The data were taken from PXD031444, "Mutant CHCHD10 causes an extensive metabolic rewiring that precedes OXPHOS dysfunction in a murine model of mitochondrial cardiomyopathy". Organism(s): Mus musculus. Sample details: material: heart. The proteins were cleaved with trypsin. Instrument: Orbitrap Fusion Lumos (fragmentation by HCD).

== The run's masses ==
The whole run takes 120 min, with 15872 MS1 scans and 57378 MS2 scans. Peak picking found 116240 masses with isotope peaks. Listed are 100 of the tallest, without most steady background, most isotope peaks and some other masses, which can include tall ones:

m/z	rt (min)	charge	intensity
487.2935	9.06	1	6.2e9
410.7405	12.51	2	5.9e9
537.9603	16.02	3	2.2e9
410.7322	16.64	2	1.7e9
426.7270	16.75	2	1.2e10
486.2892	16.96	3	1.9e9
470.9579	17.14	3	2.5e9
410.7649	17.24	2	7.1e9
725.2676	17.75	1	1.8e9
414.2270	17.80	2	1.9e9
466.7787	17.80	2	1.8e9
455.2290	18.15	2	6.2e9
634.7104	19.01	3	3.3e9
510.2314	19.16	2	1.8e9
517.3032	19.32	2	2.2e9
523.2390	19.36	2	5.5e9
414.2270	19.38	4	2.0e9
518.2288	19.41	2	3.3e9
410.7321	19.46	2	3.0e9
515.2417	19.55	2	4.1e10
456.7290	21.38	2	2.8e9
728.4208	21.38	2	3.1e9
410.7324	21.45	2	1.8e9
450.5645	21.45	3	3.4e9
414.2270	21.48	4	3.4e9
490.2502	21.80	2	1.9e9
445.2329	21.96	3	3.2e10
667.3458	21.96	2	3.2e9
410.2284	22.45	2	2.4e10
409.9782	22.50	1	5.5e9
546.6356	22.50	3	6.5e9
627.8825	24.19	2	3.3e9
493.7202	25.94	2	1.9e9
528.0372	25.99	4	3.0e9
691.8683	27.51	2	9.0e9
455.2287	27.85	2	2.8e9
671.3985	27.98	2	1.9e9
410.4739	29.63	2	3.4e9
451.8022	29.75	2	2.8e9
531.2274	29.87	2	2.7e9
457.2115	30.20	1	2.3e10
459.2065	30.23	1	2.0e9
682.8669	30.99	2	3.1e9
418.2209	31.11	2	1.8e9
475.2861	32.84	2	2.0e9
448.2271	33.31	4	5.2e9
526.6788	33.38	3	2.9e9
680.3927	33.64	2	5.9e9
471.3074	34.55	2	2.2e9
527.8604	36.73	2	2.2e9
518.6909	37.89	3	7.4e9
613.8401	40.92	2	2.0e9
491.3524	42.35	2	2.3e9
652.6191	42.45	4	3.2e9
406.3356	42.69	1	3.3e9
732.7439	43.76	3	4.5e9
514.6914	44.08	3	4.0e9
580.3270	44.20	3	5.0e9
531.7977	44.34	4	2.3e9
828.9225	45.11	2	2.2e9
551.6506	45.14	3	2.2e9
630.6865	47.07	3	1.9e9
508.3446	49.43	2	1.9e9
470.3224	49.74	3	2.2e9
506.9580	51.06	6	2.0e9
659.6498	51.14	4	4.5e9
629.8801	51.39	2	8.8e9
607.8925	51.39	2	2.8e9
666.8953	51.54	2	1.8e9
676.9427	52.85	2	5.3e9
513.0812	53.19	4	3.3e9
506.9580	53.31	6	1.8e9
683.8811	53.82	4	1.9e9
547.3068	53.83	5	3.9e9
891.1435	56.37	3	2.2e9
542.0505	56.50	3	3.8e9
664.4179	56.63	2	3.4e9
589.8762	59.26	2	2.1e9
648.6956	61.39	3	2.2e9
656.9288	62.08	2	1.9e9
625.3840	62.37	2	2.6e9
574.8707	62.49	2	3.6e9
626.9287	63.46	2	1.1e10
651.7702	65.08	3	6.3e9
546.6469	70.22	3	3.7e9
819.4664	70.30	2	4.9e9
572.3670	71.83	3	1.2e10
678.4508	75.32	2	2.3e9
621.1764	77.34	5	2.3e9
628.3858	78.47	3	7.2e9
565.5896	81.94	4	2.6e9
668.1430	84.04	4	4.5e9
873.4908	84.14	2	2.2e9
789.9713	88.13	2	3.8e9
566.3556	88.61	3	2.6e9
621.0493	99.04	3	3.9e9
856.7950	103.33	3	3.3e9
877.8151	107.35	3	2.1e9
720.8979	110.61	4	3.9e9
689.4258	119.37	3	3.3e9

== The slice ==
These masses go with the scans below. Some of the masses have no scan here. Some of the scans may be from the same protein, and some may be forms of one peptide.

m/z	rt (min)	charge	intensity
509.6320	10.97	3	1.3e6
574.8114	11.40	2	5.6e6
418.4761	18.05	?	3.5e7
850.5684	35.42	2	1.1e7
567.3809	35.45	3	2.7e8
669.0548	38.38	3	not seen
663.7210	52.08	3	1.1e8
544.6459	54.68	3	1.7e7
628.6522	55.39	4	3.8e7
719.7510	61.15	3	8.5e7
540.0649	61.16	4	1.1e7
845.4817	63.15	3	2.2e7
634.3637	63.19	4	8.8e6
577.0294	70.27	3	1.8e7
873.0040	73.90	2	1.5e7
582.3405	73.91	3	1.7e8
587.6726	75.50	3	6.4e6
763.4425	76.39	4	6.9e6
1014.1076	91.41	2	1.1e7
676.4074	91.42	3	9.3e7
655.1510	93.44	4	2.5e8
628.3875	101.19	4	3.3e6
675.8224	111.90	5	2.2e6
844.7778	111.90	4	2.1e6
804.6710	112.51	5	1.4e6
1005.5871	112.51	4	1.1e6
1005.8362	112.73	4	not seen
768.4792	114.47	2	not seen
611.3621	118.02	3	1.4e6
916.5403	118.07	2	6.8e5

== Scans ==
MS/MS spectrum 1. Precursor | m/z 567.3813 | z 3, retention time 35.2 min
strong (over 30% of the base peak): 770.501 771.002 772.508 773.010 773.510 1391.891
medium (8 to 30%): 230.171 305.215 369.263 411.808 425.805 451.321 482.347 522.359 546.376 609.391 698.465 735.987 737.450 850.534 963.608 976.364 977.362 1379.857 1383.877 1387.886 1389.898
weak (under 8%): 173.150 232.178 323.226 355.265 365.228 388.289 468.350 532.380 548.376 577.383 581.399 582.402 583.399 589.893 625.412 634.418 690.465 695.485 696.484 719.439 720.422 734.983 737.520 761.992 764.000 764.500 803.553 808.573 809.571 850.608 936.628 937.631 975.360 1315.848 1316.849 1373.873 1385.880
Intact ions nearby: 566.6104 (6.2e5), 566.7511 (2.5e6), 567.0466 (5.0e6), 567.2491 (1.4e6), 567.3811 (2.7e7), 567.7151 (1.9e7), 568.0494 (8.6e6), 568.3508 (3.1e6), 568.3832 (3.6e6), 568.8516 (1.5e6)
Peak labels: y1 +K(+304.21) (451.321), y2 +A (522.359), y3 +S (609.391), y4 +Q (737.450), y5 +I (850.534), b1 +(+304.21)-K(+304.21) (737.520), b1^2+ (369.263), b2 +I (850.608), b2^2+ (425.805), b3^2+ +I (482.347), b4^2+ +Q (546.376), b5^2+ +S (589.893), b6^2+ +A (625.412), y4-H2O (719.439), y4-NH3 (720.422), whole tag (305.215)
Sequence: (+304.21)-K(+304.21)IIQSAK(+304.21) - 99%
Protein: ATP synthase F(0) complex subunit g, mitochondrial (Atp5mg, Q9CPQ8)

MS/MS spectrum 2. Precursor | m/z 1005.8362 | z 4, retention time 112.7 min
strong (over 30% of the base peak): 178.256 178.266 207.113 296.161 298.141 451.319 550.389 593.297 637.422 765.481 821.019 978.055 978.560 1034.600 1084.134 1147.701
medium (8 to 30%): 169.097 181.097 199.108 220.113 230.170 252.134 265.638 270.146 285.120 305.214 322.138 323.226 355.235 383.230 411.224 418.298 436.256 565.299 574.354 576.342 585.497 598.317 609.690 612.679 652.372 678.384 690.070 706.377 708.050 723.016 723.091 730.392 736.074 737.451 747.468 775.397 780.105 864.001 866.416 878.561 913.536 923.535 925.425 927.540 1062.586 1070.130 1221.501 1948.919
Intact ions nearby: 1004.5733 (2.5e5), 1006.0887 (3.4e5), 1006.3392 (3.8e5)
Peak labels: y1 +K(+304.21) (451.319), y2 +V (550.389), y3 +S (637.422), y4 +Q (765.481), y5 +I (878.561), y8 +PTA (1147.701), y8^2+ (574.354), b1 +(+304.21)-L (418.298), b4 +ATF (737.451), b5 +W (923.535), b9^2+ (864.001), b9^3+ (576.342), b10^2+ +V (913.536), b11^2+ +E (978.055), b11^3+ (652.372), b12^2+ +L (1034.600), b12^3+ (690.070), b13^2+ +V (1084.134), b13^3+ (723.091), y4-H2O (747.468), int. PA (169.097), int. PT-H2O (181.097), int. PT (199.108), int. TPA-H2O (252.134), int. TPA (270.146), int. PPT (296.161), int. PAE (298.141), int. IPTA (383.230), int. PAEI (411.224), int. PPTPAE (593.297), int. PTAIQS (598.317), whole tag (305.214), b11^2+ iso1 (978.560)
Sequence: (+304.21)-LATFWHYAK(+304.21)VELVPPTPAEIPTAIQSVK(+304.21) at M+1 - 99%
Protein: ATP synthase F(0) complex subunit g, mitochondrial (Atp5mg, Q9CPQ8)

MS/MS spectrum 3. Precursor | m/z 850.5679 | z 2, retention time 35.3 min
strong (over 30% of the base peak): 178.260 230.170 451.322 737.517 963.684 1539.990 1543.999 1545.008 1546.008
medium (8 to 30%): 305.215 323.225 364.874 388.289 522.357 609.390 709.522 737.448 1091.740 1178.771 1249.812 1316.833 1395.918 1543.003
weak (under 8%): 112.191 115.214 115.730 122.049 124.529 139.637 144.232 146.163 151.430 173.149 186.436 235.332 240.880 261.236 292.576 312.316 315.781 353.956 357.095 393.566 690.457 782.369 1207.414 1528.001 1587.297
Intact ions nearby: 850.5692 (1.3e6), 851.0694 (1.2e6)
The same neutral mass as scan 1, in a different charge state and at about the same time. The peaks in common include scan 1's b1, y1, y2, y3 and y4.
Peak labels: y1 +K(+304.21) (451.322), y2 +A (522.357), y3 +S (609.390), y4 +Q (737.448), b1 +(+304.21)-K(+304.21) (737.517), b3 +II (963.684), b4 +Q (1091.740), b5 +S (1178.771), b6 +A (1249.812), a1 (709.522), whole tag (305.215)
Sequence: (+304.21)-K(+304.21)IIQSAK(+304.21) - 95%
Protein: ATP synthase F(0) complex subunit g, mitochondrial (Atp5mg, Q9CPQ8)

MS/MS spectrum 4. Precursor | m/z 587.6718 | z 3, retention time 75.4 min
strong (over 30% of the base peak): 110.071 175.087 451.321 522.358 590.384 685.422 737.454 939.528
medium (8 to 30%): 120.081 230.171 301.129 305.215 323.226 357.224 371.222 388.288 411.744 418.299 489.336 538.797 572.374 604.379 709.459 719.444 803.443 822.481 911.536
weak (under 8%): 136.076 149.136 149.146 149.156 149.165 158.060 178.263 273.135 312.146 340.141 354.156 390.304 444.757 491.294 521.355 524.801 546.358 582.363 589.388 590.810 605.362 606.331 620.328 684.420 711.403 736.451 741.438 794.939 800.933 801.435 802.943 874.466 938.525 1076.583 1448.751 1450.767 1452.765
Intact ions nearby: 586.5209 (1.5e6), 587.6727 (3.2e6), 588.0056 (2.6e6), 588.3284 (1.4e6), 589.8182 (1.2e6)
Peak labels: y1 +K(+304.21) (451.321), y2 +A (522.358), y3 +Y (685.422), y4 +H (822.481), y4^2+ (411.744), b1 +(+304.21)-L (418.299), b2 +A (489.336), b3 +T (590.384), b4 +F (737.454), b5 +W(+15.99) (939.528), b6 +H (1076.583), b6^2+ (538.797), b7^2+ +Y (620.328), b3-H2O (572.374), b4-H2O (719.444), a1 (390.304), a4 (709.459), a5 (911.536), int. HY-CO (273.135), int. HY (301.129), int. W(+15.99)H-CO (312.146), int. W(+15.99)H (340.141), imm(H) (110.071), imm(F) (120.081), imm(Y) (136.076), whole tag (305.215)
Sequence: (+304.21)-LATFW(+15.99)HYAK(+304.21) - 90%
Protein: ATP synthase F(0) complex subunit g, mitochondrial (Atp5mg, Q9CPQ8)

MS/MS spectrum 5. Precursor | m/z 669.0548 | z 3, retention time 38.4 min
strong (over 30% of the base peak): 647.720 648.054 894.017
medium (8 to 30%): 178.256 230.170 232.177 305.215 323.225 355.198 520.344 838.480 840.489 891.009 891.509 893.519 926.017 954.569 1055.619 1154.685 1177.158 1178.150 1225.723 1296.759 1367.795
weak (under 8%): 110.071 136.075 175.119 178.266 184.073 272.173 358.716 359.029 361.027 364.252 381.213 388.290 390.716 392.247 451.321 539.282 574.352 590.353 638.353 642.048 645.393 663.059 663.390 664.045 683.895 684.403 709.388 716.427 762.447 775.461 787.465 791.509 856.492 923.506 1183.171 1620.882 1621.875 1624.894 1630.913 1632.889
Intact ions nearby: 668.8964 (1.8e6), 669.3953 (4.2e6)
Peak labels: y1 +R (175.119), y2 +P (272.173), y4 +SK(+304.21) (791.509), y5 +Y (954.569), y6 +T (1055.619), y7 +V (1154.685), y8 +A (1225.723), y9 +A (1296.759), y10 +A (1367.795), y10^2+ (684.403), b1 +(+304.21)-S (392.247), b2 +M(+15.99) (539.282), b3 +V (638.353), b4 +A (709.388), b3-CH4SO (574.352), b4-CH4SO (645.393), b5-CH4SO (716.427), b6-CH4SO (787.465), a1 (364.252), parent-CH4SO^3+ (647.720), imm(Y) (136.075), whole tag (305.215), parent-CH4SO^3+ iso1 (648.054)
Sequence: (+304.21)-SM(+15.99)VAAAVTYSK(+304.21)PR - 99%
Protein: ATP synthase F(0) complex subunit g, mitochondrial (Atp5mg, Q9CPQ8)

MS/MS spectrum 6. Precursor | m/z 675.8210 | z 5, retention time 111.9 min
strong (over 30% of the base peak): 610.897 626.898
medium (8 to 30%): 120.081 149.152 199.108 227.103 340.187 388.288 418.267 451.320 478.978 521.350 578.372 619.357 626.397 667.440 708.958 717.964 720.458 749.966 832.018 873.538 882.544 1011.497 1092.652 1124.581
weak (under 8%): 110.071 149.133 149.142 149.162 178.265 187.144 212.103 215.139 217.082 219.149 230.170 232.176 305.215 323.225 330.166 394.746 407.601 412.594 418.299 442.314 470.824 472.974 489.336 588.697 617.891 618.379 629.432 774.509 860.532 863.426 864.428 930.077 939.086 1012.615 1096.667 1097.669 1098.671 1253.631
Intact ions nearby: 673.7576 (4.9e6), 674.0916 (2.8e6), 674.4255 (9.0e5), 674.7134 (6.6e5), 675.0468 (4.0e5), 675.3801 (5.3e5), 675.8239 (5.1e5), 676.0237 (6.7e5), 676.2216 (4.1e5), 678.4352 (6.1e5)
Peak labels: y1 +K(+304.21) (451.320), y2^2+ +K(+304.21) (442.314), y3^2+ +G (470.824), y4^2+ +T (521.350), y5^2+ +N (578.372), y6^2+ +P (626.898), y6^3+ (418.267), y8^2+ +FV (749.966), b1 +(+304.21)-L (418.299), b2 +A (489.336), b3 +E (618.379), b6^2+ +GLK(+304.21) (610.897), b7^2+ +L (667.440), b8^2+ +T (717.964), b9^2+ +L (774.509), b10^2+ +D (832.018), b11^2+ +T (882.544), b12^2+ +I (939.086), b13^2+ +F (1012.615), y6-H2O^2+ (617.891), b8-H2O^2+ (708.958), b11-H2O^2+ (873.538), b12-H2O^2+ (930.077), int. LT-CO (187.144), int. PN (212.103), int. LT (215.139), int. DT (217.082), int. TLD (330.166), imm(F) (120.081), whole tag (305.215)
Sequence: (+304.21)-LAEGLK(+304.21)LTLDTIFVPNTGK(+304.21)K(+304.21) - 99%
Protein: Non-selective voltage-gated ion channel VDAC3 (Vdac3, Q60931)

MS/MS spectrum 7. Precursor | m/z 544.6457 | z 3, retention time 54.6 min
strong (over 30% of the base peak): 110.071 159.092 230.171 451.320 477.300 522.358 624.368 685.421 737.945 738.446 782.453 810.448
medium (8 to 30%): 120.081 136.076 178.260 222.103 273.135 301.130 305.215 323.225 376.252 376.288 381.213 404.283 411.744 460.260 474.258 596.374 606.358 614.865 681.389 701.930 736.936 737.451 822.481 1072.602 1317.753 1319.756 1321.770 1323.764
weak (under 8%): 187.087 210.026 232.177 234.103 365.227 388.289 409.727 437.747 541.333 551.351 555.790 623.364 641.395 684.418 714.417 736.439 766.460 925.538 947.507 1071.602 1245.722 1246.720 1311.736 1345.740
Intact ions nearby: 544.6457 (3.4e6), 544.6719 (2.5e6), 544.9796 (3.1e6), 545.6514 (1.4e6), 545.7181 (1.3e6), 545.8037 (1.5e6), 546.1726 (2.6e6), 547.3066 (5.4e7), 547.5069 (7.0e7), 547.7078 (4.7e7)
Compared with scan 4, this peptide measures about 129.08 Da lighter. Recurring here: that scan's y1, y2, y3, y4 and y4^2+. Shifted by that mass, divided by the ion's charge: scan 4's b5 to 810.448 (b4 here), b6 to 947.507 (b5 here), b6^2+ to 474.258 (b5^2+ here), b7^2+ to 555.790 (b6^2+ here).
Peak labels: y1 +K(+304.21) (451.320), y2 +A (522.358), y3 +Y (685.421), y4 +H (822.481), y4^2+ (411.744), b1 +(+304.21)-A (376.252), b2 +T (477.300), b3 +F (624.368), b4 +W (810.448), b5 +H (947.507), b5^2+ (474.258), b6^2+ +Y (555.790), b3-H2O (606.358), a3 (596.374), a4 (782.453), int. HY-CO (273.135), int. HY (301.130), imm(H) (110.071), imm(F) (120.081), imm(Y) (136.076), imm(W) (159.092), whole tag (305.215)
Sequence: (+304.21)-ATFWHYAK(+304.21) - 99%
Protein: ATP synthase F(0) complex subunit g, mitochondrial (Atp5mg, Q9CPQ8)

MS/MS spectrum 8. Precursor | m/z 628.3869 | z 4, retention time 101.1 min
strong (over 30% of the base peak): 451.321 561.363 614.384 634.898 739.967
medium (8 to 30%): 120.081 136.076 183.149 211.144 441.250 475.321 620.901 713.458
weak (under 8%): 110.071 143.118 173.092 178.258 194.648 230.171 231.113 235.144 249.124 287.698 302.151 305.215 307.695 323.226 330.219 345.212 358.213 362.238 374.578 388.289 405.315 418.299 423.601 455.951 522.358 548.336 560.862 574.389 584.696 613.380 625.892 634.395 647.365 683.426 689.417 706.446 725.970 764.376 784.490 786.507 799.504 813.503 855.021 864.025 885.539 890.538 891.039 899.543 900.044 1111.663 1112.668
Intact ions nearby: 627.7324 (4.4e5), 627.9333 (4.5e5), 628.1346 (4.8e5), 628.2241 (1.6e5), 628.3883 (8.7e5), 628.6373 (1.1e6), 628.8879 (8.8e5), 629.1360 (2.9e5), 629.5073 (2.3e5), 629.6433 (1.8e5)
Peak labels: y1 +K(+304.21) (451.321), y2 +Y (614.384), y2^2+ (307.695), y3 +V (713.458), y4 +A (784.490), y5 +T (885.539), b1 +(+304.21)-G (362.238), b2 +L (475.321), b3 +V (574.389), b4 +D (689.417), b5^2+ +K(+304.21) (561.363), b6^2+ +F (634.898), b7^2+ +P (683.426), b8^2+ +L (739.967), b9^2+ +F (813.503), b10^2+ +T (864.025), b11^2+ +A (899.543), b6-H2O^2+ (625.892), b10-H2O^2+ (855.021), b11-H2O^2+ (890.538), int. TA (173.092), int. PL-CO (183.149), int. PL (211.144), int. FT-H2O (231.113), int. FT (249.124), int. FPL (358.213), int. DK(+304.21) (548.336), imm(F) (120.081), imm(Y) (136.076), whole tag (305.215), b11-H2O^2+ iso1 (891.039), b11^2+ iso1 (900.044)
Sequence: (+304.21)-GLVDK(+304.21)FPLFTAVYK(+304.21) - 99%
Protein: Glycerol-3-phosphate dehydrogenase [NAD(+)], cytoplasmic (Gpd1, P13707)

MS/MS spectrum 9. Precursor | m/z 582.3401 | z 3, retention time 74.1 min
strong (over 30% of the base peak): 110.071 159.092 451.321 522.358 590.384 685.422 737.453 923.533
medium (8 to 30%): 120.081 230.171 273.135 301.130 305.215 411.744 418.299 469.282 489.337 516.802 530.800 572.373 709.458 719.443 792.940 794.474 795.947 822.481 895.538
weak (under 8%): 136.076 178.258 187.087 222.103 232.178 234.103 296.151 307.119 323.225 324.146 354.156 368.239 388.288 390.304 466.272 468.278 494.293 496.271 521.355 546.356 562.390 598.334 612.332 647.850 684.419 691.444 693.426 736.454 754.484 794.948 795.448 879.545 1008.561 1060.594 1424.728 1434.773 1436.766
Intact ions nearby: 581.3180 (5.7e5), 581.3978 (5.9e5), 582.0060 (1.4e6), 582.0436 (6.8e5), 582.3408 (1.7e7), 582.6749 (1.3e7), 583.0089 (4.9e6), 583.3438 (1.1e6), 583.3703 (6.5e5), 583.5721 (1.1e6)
Relative to scan 4, this peptide measures about 16.00 Da lighter. Shared peaks include scan 4's b2, b3, b4, y1, y2, y3, y4 and y4^2+. Moved by the same mass, divided by the ion's charge: that scan's b5 to 923.533, b6 to 1060.594, b6^2+ to 530.800, b7^2+ to 612.332.
Peak labels: y1 +K(+304.21) (451.321), y2 +A (522.358), y3 +Y (685.422), y4 +H (822.481), y4^2+ (411.744), y5 +W (1008.561), b1 +(+304.21)-L (418.299), b2 +A (489.337), b3 +T (590.384), b4 +F (737.453), b5 +W (923.533), b6 +H (1060.594), b6^2+ (530.800), b7^2+ +Y (612.332), b8^2+ +A (647.850), y5-NH3^2+ (496.271), b3-H2O (572.373), b4-H2O (719.443), a1 (390.304), a3 (562.390), a4 (709.458), a5 (895.538), int. HY-CO (273.135), int. WH-CO (296.151), int. HY (301.130), int. WH (324.146), imm(H) (110.071), imm(F) (120.081), imm(Y) (136.076), imm(W) (159.092), whole tag (305.215)
Sequence: (+304.21)-LATFWHYAK(+304.21) - 99%
Protein: ATP synthase F(0) complex subunit g, mitochondrial (Atp5mg, Q9CPQ8)

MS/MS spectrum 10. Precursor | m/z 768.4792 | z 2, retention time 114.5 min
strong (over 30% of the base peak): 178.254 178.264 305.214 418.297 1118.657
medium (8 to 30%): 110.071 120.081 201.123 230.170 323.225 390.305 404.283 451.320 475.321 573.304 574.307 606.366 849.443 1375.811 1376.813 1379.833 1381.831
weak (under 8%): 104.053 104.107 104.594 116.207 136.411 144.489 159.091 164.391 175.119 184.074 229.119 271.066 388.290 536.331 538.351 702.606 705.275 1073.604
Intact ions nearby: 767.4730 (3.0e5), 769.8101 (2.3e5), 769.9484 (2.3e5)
Peak labels: none
Sequence: unassigned

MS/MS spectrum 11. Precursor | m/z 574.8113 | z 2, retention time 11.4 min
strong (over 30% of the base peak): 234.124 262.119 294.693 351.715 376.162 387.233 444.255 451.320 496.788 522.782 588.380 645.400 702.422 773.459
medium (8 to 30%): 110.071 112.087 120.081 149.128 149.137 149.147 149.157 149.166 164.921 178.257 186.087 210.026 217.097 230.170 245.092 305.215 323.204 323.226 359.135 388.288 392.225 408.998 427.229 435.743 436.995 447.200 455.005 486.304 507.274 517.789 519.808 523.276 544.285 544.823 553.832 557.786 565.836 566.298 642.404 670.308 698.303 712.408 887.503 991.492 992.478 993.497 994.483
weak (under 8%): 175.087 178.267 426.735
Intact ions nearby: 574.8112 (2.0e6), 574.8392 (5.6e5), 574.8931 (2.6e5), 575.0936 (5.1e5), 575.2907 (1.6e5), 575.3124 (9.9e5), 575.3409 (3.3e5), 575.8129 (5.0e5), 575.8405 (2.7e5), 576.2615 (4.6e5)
Peak labels: y1 +K(+304.21) (451.320), y2 +H (588.380), y3 +G (645.400), y4 +G (702.422), y4^2+ (351.715), y5 +A (773.459), y5^2+ (387.233), y6 +N (887.503), y6^2+ (444.255), y7^2+ +F (517.789), b2 +NF (262.119), b3 +N (376.162), b4 +A (447.200), b7 +GGH (698.303), y6-NH3^2+ (435.743), b2-NH3 (245.092), b3-NH3 (359.135), a2 (234.124), a7 (670.308), parent-NH3^2+ (566.298), int. NA (186.087), imm(H) (110.071), imm(F) (120.081), whole tag (305.215)
Sequence: NFNAGGHK(+304.21) - 99%
Protein: Non-selective voltage-gated ion channel VDAC3 (Vdac3, Q60931)

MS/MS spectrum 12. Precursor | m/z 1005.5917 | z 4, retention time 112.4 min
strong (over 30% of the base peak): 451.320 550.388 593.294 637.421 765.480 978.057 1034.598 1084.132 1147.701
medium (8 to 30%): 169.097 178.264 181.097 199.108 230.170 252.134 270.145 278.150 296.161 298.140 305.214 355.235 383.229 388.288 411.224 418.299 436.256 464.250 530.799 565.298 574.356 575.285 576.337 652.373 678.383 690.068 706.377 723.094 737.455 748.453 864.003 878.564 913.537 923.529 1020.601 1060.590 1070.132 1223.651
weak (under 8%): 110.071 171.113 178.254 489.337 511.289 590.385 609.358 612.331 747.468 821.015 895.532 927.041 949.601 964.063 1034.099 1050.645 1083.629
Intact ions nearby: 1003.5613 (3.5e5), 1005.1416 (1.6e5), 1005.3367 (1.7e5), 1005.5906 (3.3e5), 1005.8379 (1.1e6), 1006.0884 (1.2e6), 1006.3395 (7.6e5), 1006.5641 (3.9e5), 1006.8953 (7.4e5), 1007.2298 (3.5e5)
Relative to scan 9, the neutral mass is about 2274.34 Da heavier. The peaks in common include scan 9's b2, b3, b4, b5, b6, b6^2+, b7^2+ and y1.
Peak labels: y1 +K(+304.21) (451.320), y2 +V (550.388), y3 +S (637.421), y4 +Q (765.480), y5 +I (878.564), y6 +A (949.601), y7 +T (1050.645), y8 +P (1147.701), y8^2+ (574.356), y15^2+ (927.041), b1 +(+304.21)-L (418.299), b2 +A (489.337), b3 +T (590.385), b4 +F (737.455), b5 +W (923.529), b6 +H (1060.590), b6^2+ (530.799), b7 +Y (1223.651), b7^2+ (612.331), b9^2+ +AK(+304.21) (864.003), b9^3+ (576.337), b10^2+ +V (913.537), b10^3+ (609.358), b11^2+ +E (978.057), b11^3+ (652.373), b12^2+ +L (1034.598), b12^3+ (690.068), b13^2+ +V (1084.132), b13^3+ (723.094), y4-H2O (747.468), y4-NH3 (748.453), a5 (895.532), int. PA (169.097), int. PT-CO (171.113), int. PT-H2O (181.097), int. PT (199.108), int. TPA-H2O (252.134), int. TPA (270.145), int. PPT-H2O (278.150), int. PPT (296.161), int. PAE (298.140), int. IPTA (383.229), int. PAEI (411.224), int. PPTPA (464.250), int. PTAIQ (511.289), int. PPTPAE (593.294), imm(H) (110.071), whole tag (305.214)
Sequence: (+304.21)-LATFWHYAK(+304.21)VELVPPTPAEIPTAIQSVK(+304.21) - 99%
Protein: ATP synthase F(0) complex subunit g, mitochondrial (Atp5mg, Q9CPQ8)

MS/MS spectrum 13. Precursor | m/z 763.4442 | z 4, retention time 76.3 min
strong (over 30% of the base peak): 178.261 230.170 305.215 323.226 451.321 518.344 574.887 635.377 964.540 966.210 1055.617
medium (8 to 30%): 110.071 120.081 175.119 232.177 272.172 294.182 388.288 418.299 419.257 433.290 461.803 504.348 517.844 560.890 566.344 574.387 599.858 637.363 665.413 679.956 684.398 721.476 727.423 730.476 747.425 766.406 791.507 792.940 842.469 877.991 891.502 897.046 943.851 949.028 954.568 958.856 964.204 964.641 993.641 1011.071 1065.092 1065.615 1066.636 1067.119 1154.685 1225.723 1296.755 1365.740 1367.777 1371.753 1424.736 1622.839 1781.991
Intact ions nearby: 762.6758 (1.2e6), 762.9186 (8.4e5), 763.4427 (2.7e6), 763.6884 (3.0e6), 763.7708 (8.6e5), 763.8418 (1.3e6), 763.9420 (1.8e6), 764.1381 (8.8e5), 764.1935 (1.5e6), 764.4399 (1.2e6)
Against scan 5, this peptide measures about 1045.61 Da heavier. Recurring here: scan 5's y2, y4, y5, y6, y7, y8, y9 and y10^2+.
Peak labels: y1 +R (175.119), y2 +P (272.172), y4 +SK(+304.21) (791.507), y5 +Y (954.568), y6 +T (1055.617), y7 +V (1154.685), y8 +A (1225.723), y9 +A (1296.755), y10^2+ +A (684.398), y14 (1781.991), y14^2+ (891.502), b1 +(+304.21)-N (419.257), b3 +FA (637.363), b4 +E (766.406), b5^2+ +K(+304.21) (599.858), b6^2+ +A (635.377), b8^2+ +PS (727.423), b9^2+ +M (792.940), b10^2+ +V (842.469), b11^2+ +A (877.991), b13^2+ +AA (949.028), imm(F) (120.081), whole tag (305.215)
Sequence: (+304.21)-NFAEK(+304.21)APSMVAAAVTYSK(+304.21)PR - 90%
Protein: ATP synthase F(0) complex subunit g, mitochondrial (Atp5mg, Q9CPQ8)

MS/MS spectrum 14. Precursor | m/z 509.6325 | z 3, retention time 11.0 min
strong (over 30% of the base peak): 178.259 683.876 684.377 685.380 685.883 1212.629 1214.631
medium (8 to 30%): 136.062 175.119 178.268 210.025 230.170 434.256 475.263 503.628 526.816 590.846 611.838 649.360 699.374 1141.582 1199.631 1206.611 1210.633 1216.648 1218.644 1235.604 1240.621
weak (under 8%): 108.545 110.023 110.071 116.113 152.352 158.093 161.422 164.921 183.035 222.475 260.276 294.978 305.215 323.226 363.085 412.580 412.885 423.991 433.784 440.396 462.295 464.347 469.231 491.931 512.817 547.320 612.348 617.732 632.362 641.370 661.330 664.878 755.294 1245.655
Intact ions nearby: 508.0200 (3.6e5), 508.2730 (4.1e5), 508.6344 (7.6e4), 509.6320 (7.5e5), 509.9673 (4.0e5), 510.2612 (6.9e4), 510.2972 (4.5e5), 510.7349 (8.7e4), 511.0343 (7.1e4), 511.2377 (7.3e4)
Peak labels: y1 +R (175.119), y4 +QTA (475.263), y6 +GE (661.330), y7^2+ +K(+304.21) (547.320), b1 +(+304.21)-E (434.256), b2^2+ +K(+304.21) (433.784), b3^2+ +G (462.295), b4^2+ +E (526.816), b5^2+ +Q (590.846), b6^2+ +T (641.370), y1-NH3 (158.093), b6-H2O^2+ (632.362), parent-H2O^3+ (503.628), whole tag (305.215)
Sequence: (+304.21)-EK(+304.21)GEQTAR - 99%
Protein: Kelch-like protein 40 (Klhl40, Q9D783)

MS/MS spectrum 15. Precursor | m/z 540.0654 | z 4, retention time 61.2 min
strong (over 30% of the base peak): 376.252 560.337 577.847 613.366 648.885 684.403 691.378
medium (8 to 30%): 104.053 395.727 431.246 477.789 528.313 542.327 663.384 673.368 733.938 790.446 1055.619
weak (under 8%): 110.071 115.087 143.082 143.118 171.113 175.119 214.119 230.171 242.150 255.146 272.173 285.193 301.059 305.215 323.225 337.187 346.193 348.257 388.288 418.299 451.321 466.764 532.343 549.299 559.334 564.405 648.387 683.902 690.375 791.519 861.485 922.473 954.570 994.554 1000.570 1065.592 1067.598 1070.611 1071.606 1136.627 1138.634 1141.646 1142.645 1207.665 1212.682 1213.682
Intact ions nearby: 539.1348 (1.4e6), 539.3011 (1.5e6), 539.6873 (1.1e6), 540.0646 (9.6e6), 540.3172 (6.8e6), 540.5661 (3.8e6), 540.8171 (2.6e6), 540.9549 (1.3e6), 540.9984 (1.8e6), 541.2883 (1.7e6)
Relative to scan 13, the neutral mass is about 893.52 Da lighter. Shared peaks include that scan's y1, y2, y5, y6 and y10^2+.
Peak labels: y1 +R (175.119), y2 +P (272.173), y5 +YSK(+304.21) (954.570), y5^2+ (477.789), y6 +T (1055.619), y6^2+ (528.313), y7^2+ +V (577.847), y8^2+ +A (613.366), y9^2+ +A (648.885), y10^2+ +A (684.403), y11^2+ +V (733.938), b1 +(+304.21)-A (376.252), b3 +PS (560.337), b4 +M (691.378), b5 +V (790.446), b6 +A (861.485), y2-NH3 (255.146), b3-H2O (542.327), b4-H2O (673.368), a1 (348.257), a3 (532.343), a4 (663.384), int. AA-CO (115.087), int. AA (143.082), int. VA-CO (143.118), int. VA (171.113), int. AAA (214.119), int. VAA (242.150), imm(M) (104.053), whole tag (305.215)
Sequence: (+304.21)-APSMVAAAVTYSK(+304.21)PR - 99%
Protein: ATP synthase F(0) complex subunit g, mitochondrial (Atp5mg, Q9CPQ8)

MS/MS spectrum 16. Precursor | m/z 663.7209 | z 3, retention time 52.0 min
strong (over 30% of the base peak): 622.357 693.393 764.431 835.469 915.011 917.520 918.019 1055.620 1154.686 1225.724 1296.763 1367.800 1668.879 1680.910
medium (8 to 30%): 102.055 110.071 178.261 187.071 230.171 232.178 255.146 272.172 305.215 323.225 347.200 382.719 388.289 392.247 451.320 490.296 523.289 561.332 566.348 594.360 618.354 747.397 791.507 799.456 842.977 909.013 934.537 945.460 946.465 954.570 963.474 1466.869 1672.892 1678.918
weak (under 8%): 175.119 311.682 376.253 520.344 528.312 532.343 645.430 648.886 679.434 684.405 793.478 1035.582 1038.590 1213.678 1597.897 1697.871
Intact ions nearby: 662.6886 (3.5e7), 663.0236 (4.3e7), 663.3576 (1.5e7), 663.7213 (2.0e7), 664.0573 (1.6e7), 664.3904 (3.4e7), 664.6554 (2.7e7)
Relative to scan 5, the neutral mass is about 16.00 Da lighter. The peaks in common include scan 5's y4, y5, y6, y7, y8, y9, y10 and y10^2+. Shifted by that mass: scan 5's b2 to 523.289, b3 to 622.357, b4 to 693.393.
Peak labels: y1 +R (175.119), y2 +P (272.172), y4 +SK(+304.21) (791.507), y5 +Y (954.570), y6 +T (1055.620), y6^2+ (528.312), y7 +V (1154.686), y8 +A (1225.724), y9 +A (1296.763), y9^2+ (648.886), y10 +A (1367.800), y10^2+ (684.405), y11 +V (1466.869), y12 +M (1597.897), y12^2+ (799.456), b1 +(+304.21)-S (392.247), b2 +M (523.289), b3 +V (622.357), b4 +A (693.393), b5 +A (764.431), b6 +A (835.469), b7 +V (934.537), b8 +T (1035.582), y2-NH3 (255.146), y6-NH3 (1038.590), a3 (594.360), int. SK(+304.21) (520.344), whole tag (305.215)
Sequence: (+304.21)-SMVAAAVTYSK(+304.21)PR - 99%
Protein: ATP synthase F(0) complex subunit g, mitochondrial (Atp5mg, Q9CPQ8)

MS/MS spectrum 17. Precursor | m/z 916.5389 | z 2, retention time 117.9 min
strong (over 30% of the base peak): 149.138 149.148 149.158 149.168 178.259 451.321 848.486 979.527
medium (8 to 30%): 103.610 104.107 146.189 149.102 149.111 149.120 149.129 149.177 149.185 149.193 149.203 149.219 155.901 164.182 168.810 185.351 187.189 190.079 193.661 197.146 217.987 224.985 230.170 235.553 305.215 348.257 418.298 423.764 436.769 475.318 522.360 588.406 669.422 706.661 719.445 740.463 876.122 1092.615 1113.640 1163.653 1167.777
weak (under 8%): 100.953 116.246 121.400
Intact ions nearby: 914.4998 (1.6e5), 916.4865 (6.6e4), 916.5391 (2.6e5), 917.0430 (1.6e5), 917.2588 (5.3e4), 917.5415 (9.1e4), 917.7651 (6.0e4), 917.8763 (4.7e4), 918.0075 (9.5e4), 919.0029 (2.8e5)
Peak labels: y1 +K(+304.21) (451.321), y2 +A (522.360), y3 +F (669.422), y4 +A (740.463), y7 +EMI (1113.640), b1 +(+304.21)-L (418.298), b2 +G (475.318), b3 +L (588.406), b4 +M (719.445), b5 +E (848.486), b6 +M (979.527), b7 +I (1092.615), b8 +A (1163.653), whole tag (305.215)
Sequence: (+304.21)-LGLMEMIAFAK(+304.21) - 99%
Protein: Glycerol-3-phosphate dehydrogenase [NAD(+)], cytoplasmic (Gpd1, P13707) (or a close relative)

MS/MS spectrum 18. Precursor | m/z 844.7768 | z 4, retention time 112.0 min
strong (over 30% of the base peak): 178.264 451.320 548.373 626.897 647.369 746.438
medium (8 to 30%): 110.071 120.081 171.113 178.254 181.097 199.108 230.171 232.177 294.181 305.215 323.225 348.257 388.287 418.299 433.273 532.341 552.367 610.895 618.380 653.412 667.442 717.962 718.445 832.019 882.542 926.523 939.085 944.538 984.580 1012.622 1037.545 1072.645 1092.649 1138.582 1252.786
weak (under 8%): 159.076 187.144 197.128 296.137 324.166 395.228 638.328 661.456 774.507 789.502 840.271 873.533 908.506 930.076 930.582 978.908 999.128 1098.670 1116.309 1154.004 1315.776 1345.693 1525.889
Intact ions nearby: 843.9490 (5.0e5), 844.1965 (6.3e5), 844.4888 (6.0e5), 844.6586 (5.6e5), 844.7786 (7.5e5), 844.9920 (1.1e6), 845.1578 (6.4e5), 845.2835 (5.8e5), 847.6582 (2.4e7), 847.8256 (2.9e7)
Peak labels: y1 +K(+304.21) (451.320), y6 (1252.786), y6^2+ (626.897), b1 +(+304.21)-L (418.299), b3 +AE (618.380), b6^2+ +GLK(+304.21) (610.895), b7^2+ +L (667.442), b8^2+ +T (717.962), b9^2+ +L (774.507), b10^2+ +D (832.019), b11^2+ +T (882.542), b12^2+ +I (939.085), b13^2+ +F (1012.622), b11-H2O^2+ (873.533), b12-H2O^2+ (930.076), parent-NH3^4+ (840.271), imm(F) (120.081), whole tag (305.215), b12-H2O^2+ iso1 (930.582)
Sequence: (+304.21)-LAEGLK(+304.21)LTLDTIFVPNTGK(+304.21)K(+304.21) at M+1 - 99%
Protein: Non-selective voltage-gated ion channel VDAC3 (Vdac3, Q60931)

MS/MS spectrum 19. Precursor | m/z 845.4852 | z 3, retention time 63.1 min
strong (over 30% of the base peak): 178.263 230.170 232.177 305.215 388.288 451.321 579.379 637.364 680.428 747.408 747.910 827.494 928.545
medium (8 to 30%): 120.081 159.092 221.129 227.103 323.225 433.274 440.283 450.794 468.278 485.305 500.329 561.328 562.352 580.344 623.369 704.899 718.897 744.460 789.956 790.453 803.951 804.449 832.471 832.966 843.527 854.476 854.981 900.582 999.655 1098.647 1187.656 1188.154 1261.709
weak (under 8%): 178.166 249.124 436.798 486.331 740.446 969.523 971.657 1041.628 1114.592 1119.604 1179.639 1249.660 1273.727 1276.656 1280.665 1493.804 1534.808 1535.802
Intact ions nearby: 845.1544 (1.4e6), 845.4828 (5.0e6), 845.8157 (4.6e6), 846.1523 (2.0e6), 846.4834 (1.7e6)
Peak labels: y1 +K(+304.21) (451.321), y2 +Q (579.379), y3 +T (680.428), y4 +F (827.494), y5 +T (928.545), y6 +L (1041.628), y7 +G (1098.647), y8 +Y (1261.709), b1 +(+304.21)-Y (468.278), b2 +K(+304.21) (900.582), b2^2+ (450.794), b3 +V (999.655), b3^2+ (500.329), b4^2+ +C(+57.02) (580.344), b5 +N (1273.727), b5^2+ (637.364), b6^2+ +Y (718.897), b7 +G (1493.804), b7^2+ (747.408), b8^2+ +L (803.951), b9^2+ +T (854.476), y2-NH3 (562.352), b11-H2O^2+ (969.523), a1 (440.283), a3 (971.657), int. TF-CO (221.129), int. TF (249.124), imm(F) (120.081), whole tag (305.215), b7^2+ iso1 (747.910), b8^2+ iso1 (804.449), b9^2+ iso1 (854.981)
Sequence: (+304.21)-YK(+304.21)VC(+57.02)NYGLTFTQK(+304.21) - 99%
Protein: Non-selective voltage-gated ion channel VDAC3 (Vdac3, Q60931)

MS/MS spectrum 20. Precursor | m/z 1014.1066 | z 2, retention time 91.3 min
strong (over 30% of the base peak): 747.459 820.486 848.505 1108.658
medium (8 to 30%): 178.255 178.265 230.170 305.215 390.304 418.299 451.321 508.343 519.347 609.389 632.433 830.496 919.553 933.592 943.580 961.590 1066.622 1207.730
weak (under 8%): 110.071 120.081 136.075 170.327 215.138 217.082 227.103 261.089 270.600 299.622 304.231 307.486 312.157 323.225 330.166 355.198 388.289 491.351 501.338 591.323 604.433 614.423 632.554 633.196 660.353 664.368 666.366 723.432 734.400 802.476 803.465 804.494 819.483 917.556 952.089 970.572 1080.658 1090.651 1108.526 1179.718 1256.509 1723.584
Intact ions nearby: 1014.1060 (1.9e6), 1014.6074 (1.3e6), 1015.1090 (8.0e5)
Peak labels: y1 +K(+304.21) (451.321), y2 +G (508.343), y3 +T (609.389), y4 +N (723.432), y5 +P (820.486), y6 +V (919.553), y7 +F (1066.622), b1 +(+304.21)-L (418.299), b2 +T (519.347), b3 +L (632.433), b4 +D (747.459), b5 +T (848.505), b6 +I (961.590), b7 +F (1108.658), b8 +V (1207.730), y5-H2O (802.476), y5-NH3 (803.465), b2-H2O (501.338), b3-H2O (614.423), b5-H2O (830.496), b6-H2O (943.580), b7-H2O (1090.651), a1 (390.304), a2 (491.351), a3 (604.433), a6 (933.592), a7 (1080.658), int. TL (215.138), int. DT (217.082), int. TLD-H2O (312.157), int. TLD (330.166), imm(F) (120.081), whole tag (305.215)
Sequence: (+304.21)-LTLDTIFVPNTGK(+304.21) - 99%
Protein: Non-selective voltage-gated ion channel VDAC3 (Vdac3, Q60931)

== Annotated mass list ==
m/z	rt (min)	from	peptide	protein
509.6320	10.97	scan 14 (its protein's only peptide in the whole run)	(+304.21)-EK(+304.21)GEQTAR	Klhl40 (rests on one peptide)
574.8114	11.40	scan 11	NFNAGGHK(+304.21)	Vdac3
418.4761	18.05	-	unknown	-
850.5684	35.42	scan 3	(+304.21)-K(+304.21)IIQSAK(+304.21)	Atp5mg
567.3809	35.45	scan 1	(+304.21)-K(+304.21)IIQSAK(+304.21)	Atp5mg
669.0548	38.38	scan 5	(+304.21)-SM(+15.99)VAAAVTYSK(+304.21)PR	Atp5mg
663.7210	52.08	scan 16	(+304.21)-SMVAAAVTYSK(+304.21)PR	Atp5mg
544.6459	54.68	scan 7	(+304.21)-ATFWHYAK(+304.21)	Atp5mg
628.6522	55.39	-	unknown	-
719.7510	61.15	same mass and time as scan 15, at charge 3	(+304.21)-APSMVAAAVTYSK(+304.21)PR	Atp5mg
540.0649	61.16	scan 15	(+304.21)-APSMVAAAVTYSK(+304.21)PR	Atp5mg
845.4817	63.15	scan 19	(+304.21)-YK(+304.21)VC(+57.02)NYGLTFTQK(+304.21)	Vdac3
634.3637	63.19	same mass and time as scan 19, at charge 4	(+304.21)-YK(+304.21)VC(+57.02)NYGLTFTQK(+304.21)	Vdac3
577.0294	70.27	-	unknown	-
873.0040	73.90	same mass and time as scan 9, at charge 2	(+304.21)-LATFWHYAK(+304.21)	Atp5mg
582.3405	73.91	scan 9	(+304.21)-LATFWHYAK(+304.21)	Atp5mg
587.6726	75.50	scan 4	(+304.21)-LATFW(+15.99)HYAK(+304.21)	Atp5mg
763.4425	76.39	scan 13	(+304.21)-NFAEK(+304.21)APSMVAAAVTYSK(+304.21)PR	Atp5mg
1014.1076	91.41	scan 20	(+304.21)-LTLDTIFVPNTGK(+304.21)	Vdac3
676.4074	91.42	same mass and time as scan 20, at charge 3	(+304.21)-LTLDTIFVPNTGK(+304.21)	Vdac3
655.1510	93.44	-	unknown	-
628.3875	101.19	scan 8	(+304.21)-GLVDK(+304.21)FPLFTAVYK(+304.21)	Gpd1
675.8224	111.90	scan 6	(+304.21)-LAEGLK(+304.21)LTLDTIFVPNTGK(+304.21)K(+304.21)	Vdac3
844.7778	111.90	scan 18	(+304.21)-LAEGLK(+304.21)LTLDTIFVPNTGK(+304.21)K(+304.21) at M+1	Vdac3
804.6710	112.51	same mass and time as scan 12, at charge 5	(+304.21)-LATFWHYAK(+304.21)VELVPPTPAEIPTAIQSVK(+304.21)	Atp5mg
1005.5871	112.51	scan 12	(+304.21)-LATFWHYAK(+304.21)VELVPPTPAEIPTAIQSVK(+304.21)	Atp5mg
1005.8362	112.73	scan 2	(+304.21)-LATFWHYAK(+304.21)VELVPPTPAEIPTAIQSVK(+304.21) at M+1	Atp5mg
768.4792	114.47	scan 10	unknown	-
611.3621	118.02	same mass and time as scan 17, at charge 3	(+304.21)-LGLMEMIAFAK(+304.21)	Gpd1 (or a close relative)
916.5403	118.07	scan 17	(+304.21)-LGLMEMIAFAK(+304.21)	Gpd1 (or a close relative)

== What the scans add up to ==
- Scans 1, 2, 3, 4, 5, 7, 9, 12, 13, 15 and 16: 7 peptides of ATP synthase F(0) complex subunit g, mitochondrial (Atp5mg, Q9CPQ8). These scans cover residues 7-61 of its 103 residues.
- Scans 6, 11, 18, 19 and 20: 4 peptides of Non-selective voltage-gated ion channel VDAC3 (Vdac3, Q60931). These scans cover residues 62-74, 91-110 and 267-274 of its 283 residues.
- Scans 8 and 17: 2 peptides of Glycerol-3-phosphate dehydrogenase [NAD(+)], cytoplasmic (Gpd1, P13707). These scans cover residues 230-240 and 314-327 of its 349 residues. 1 of the peptides could also come from a close relative.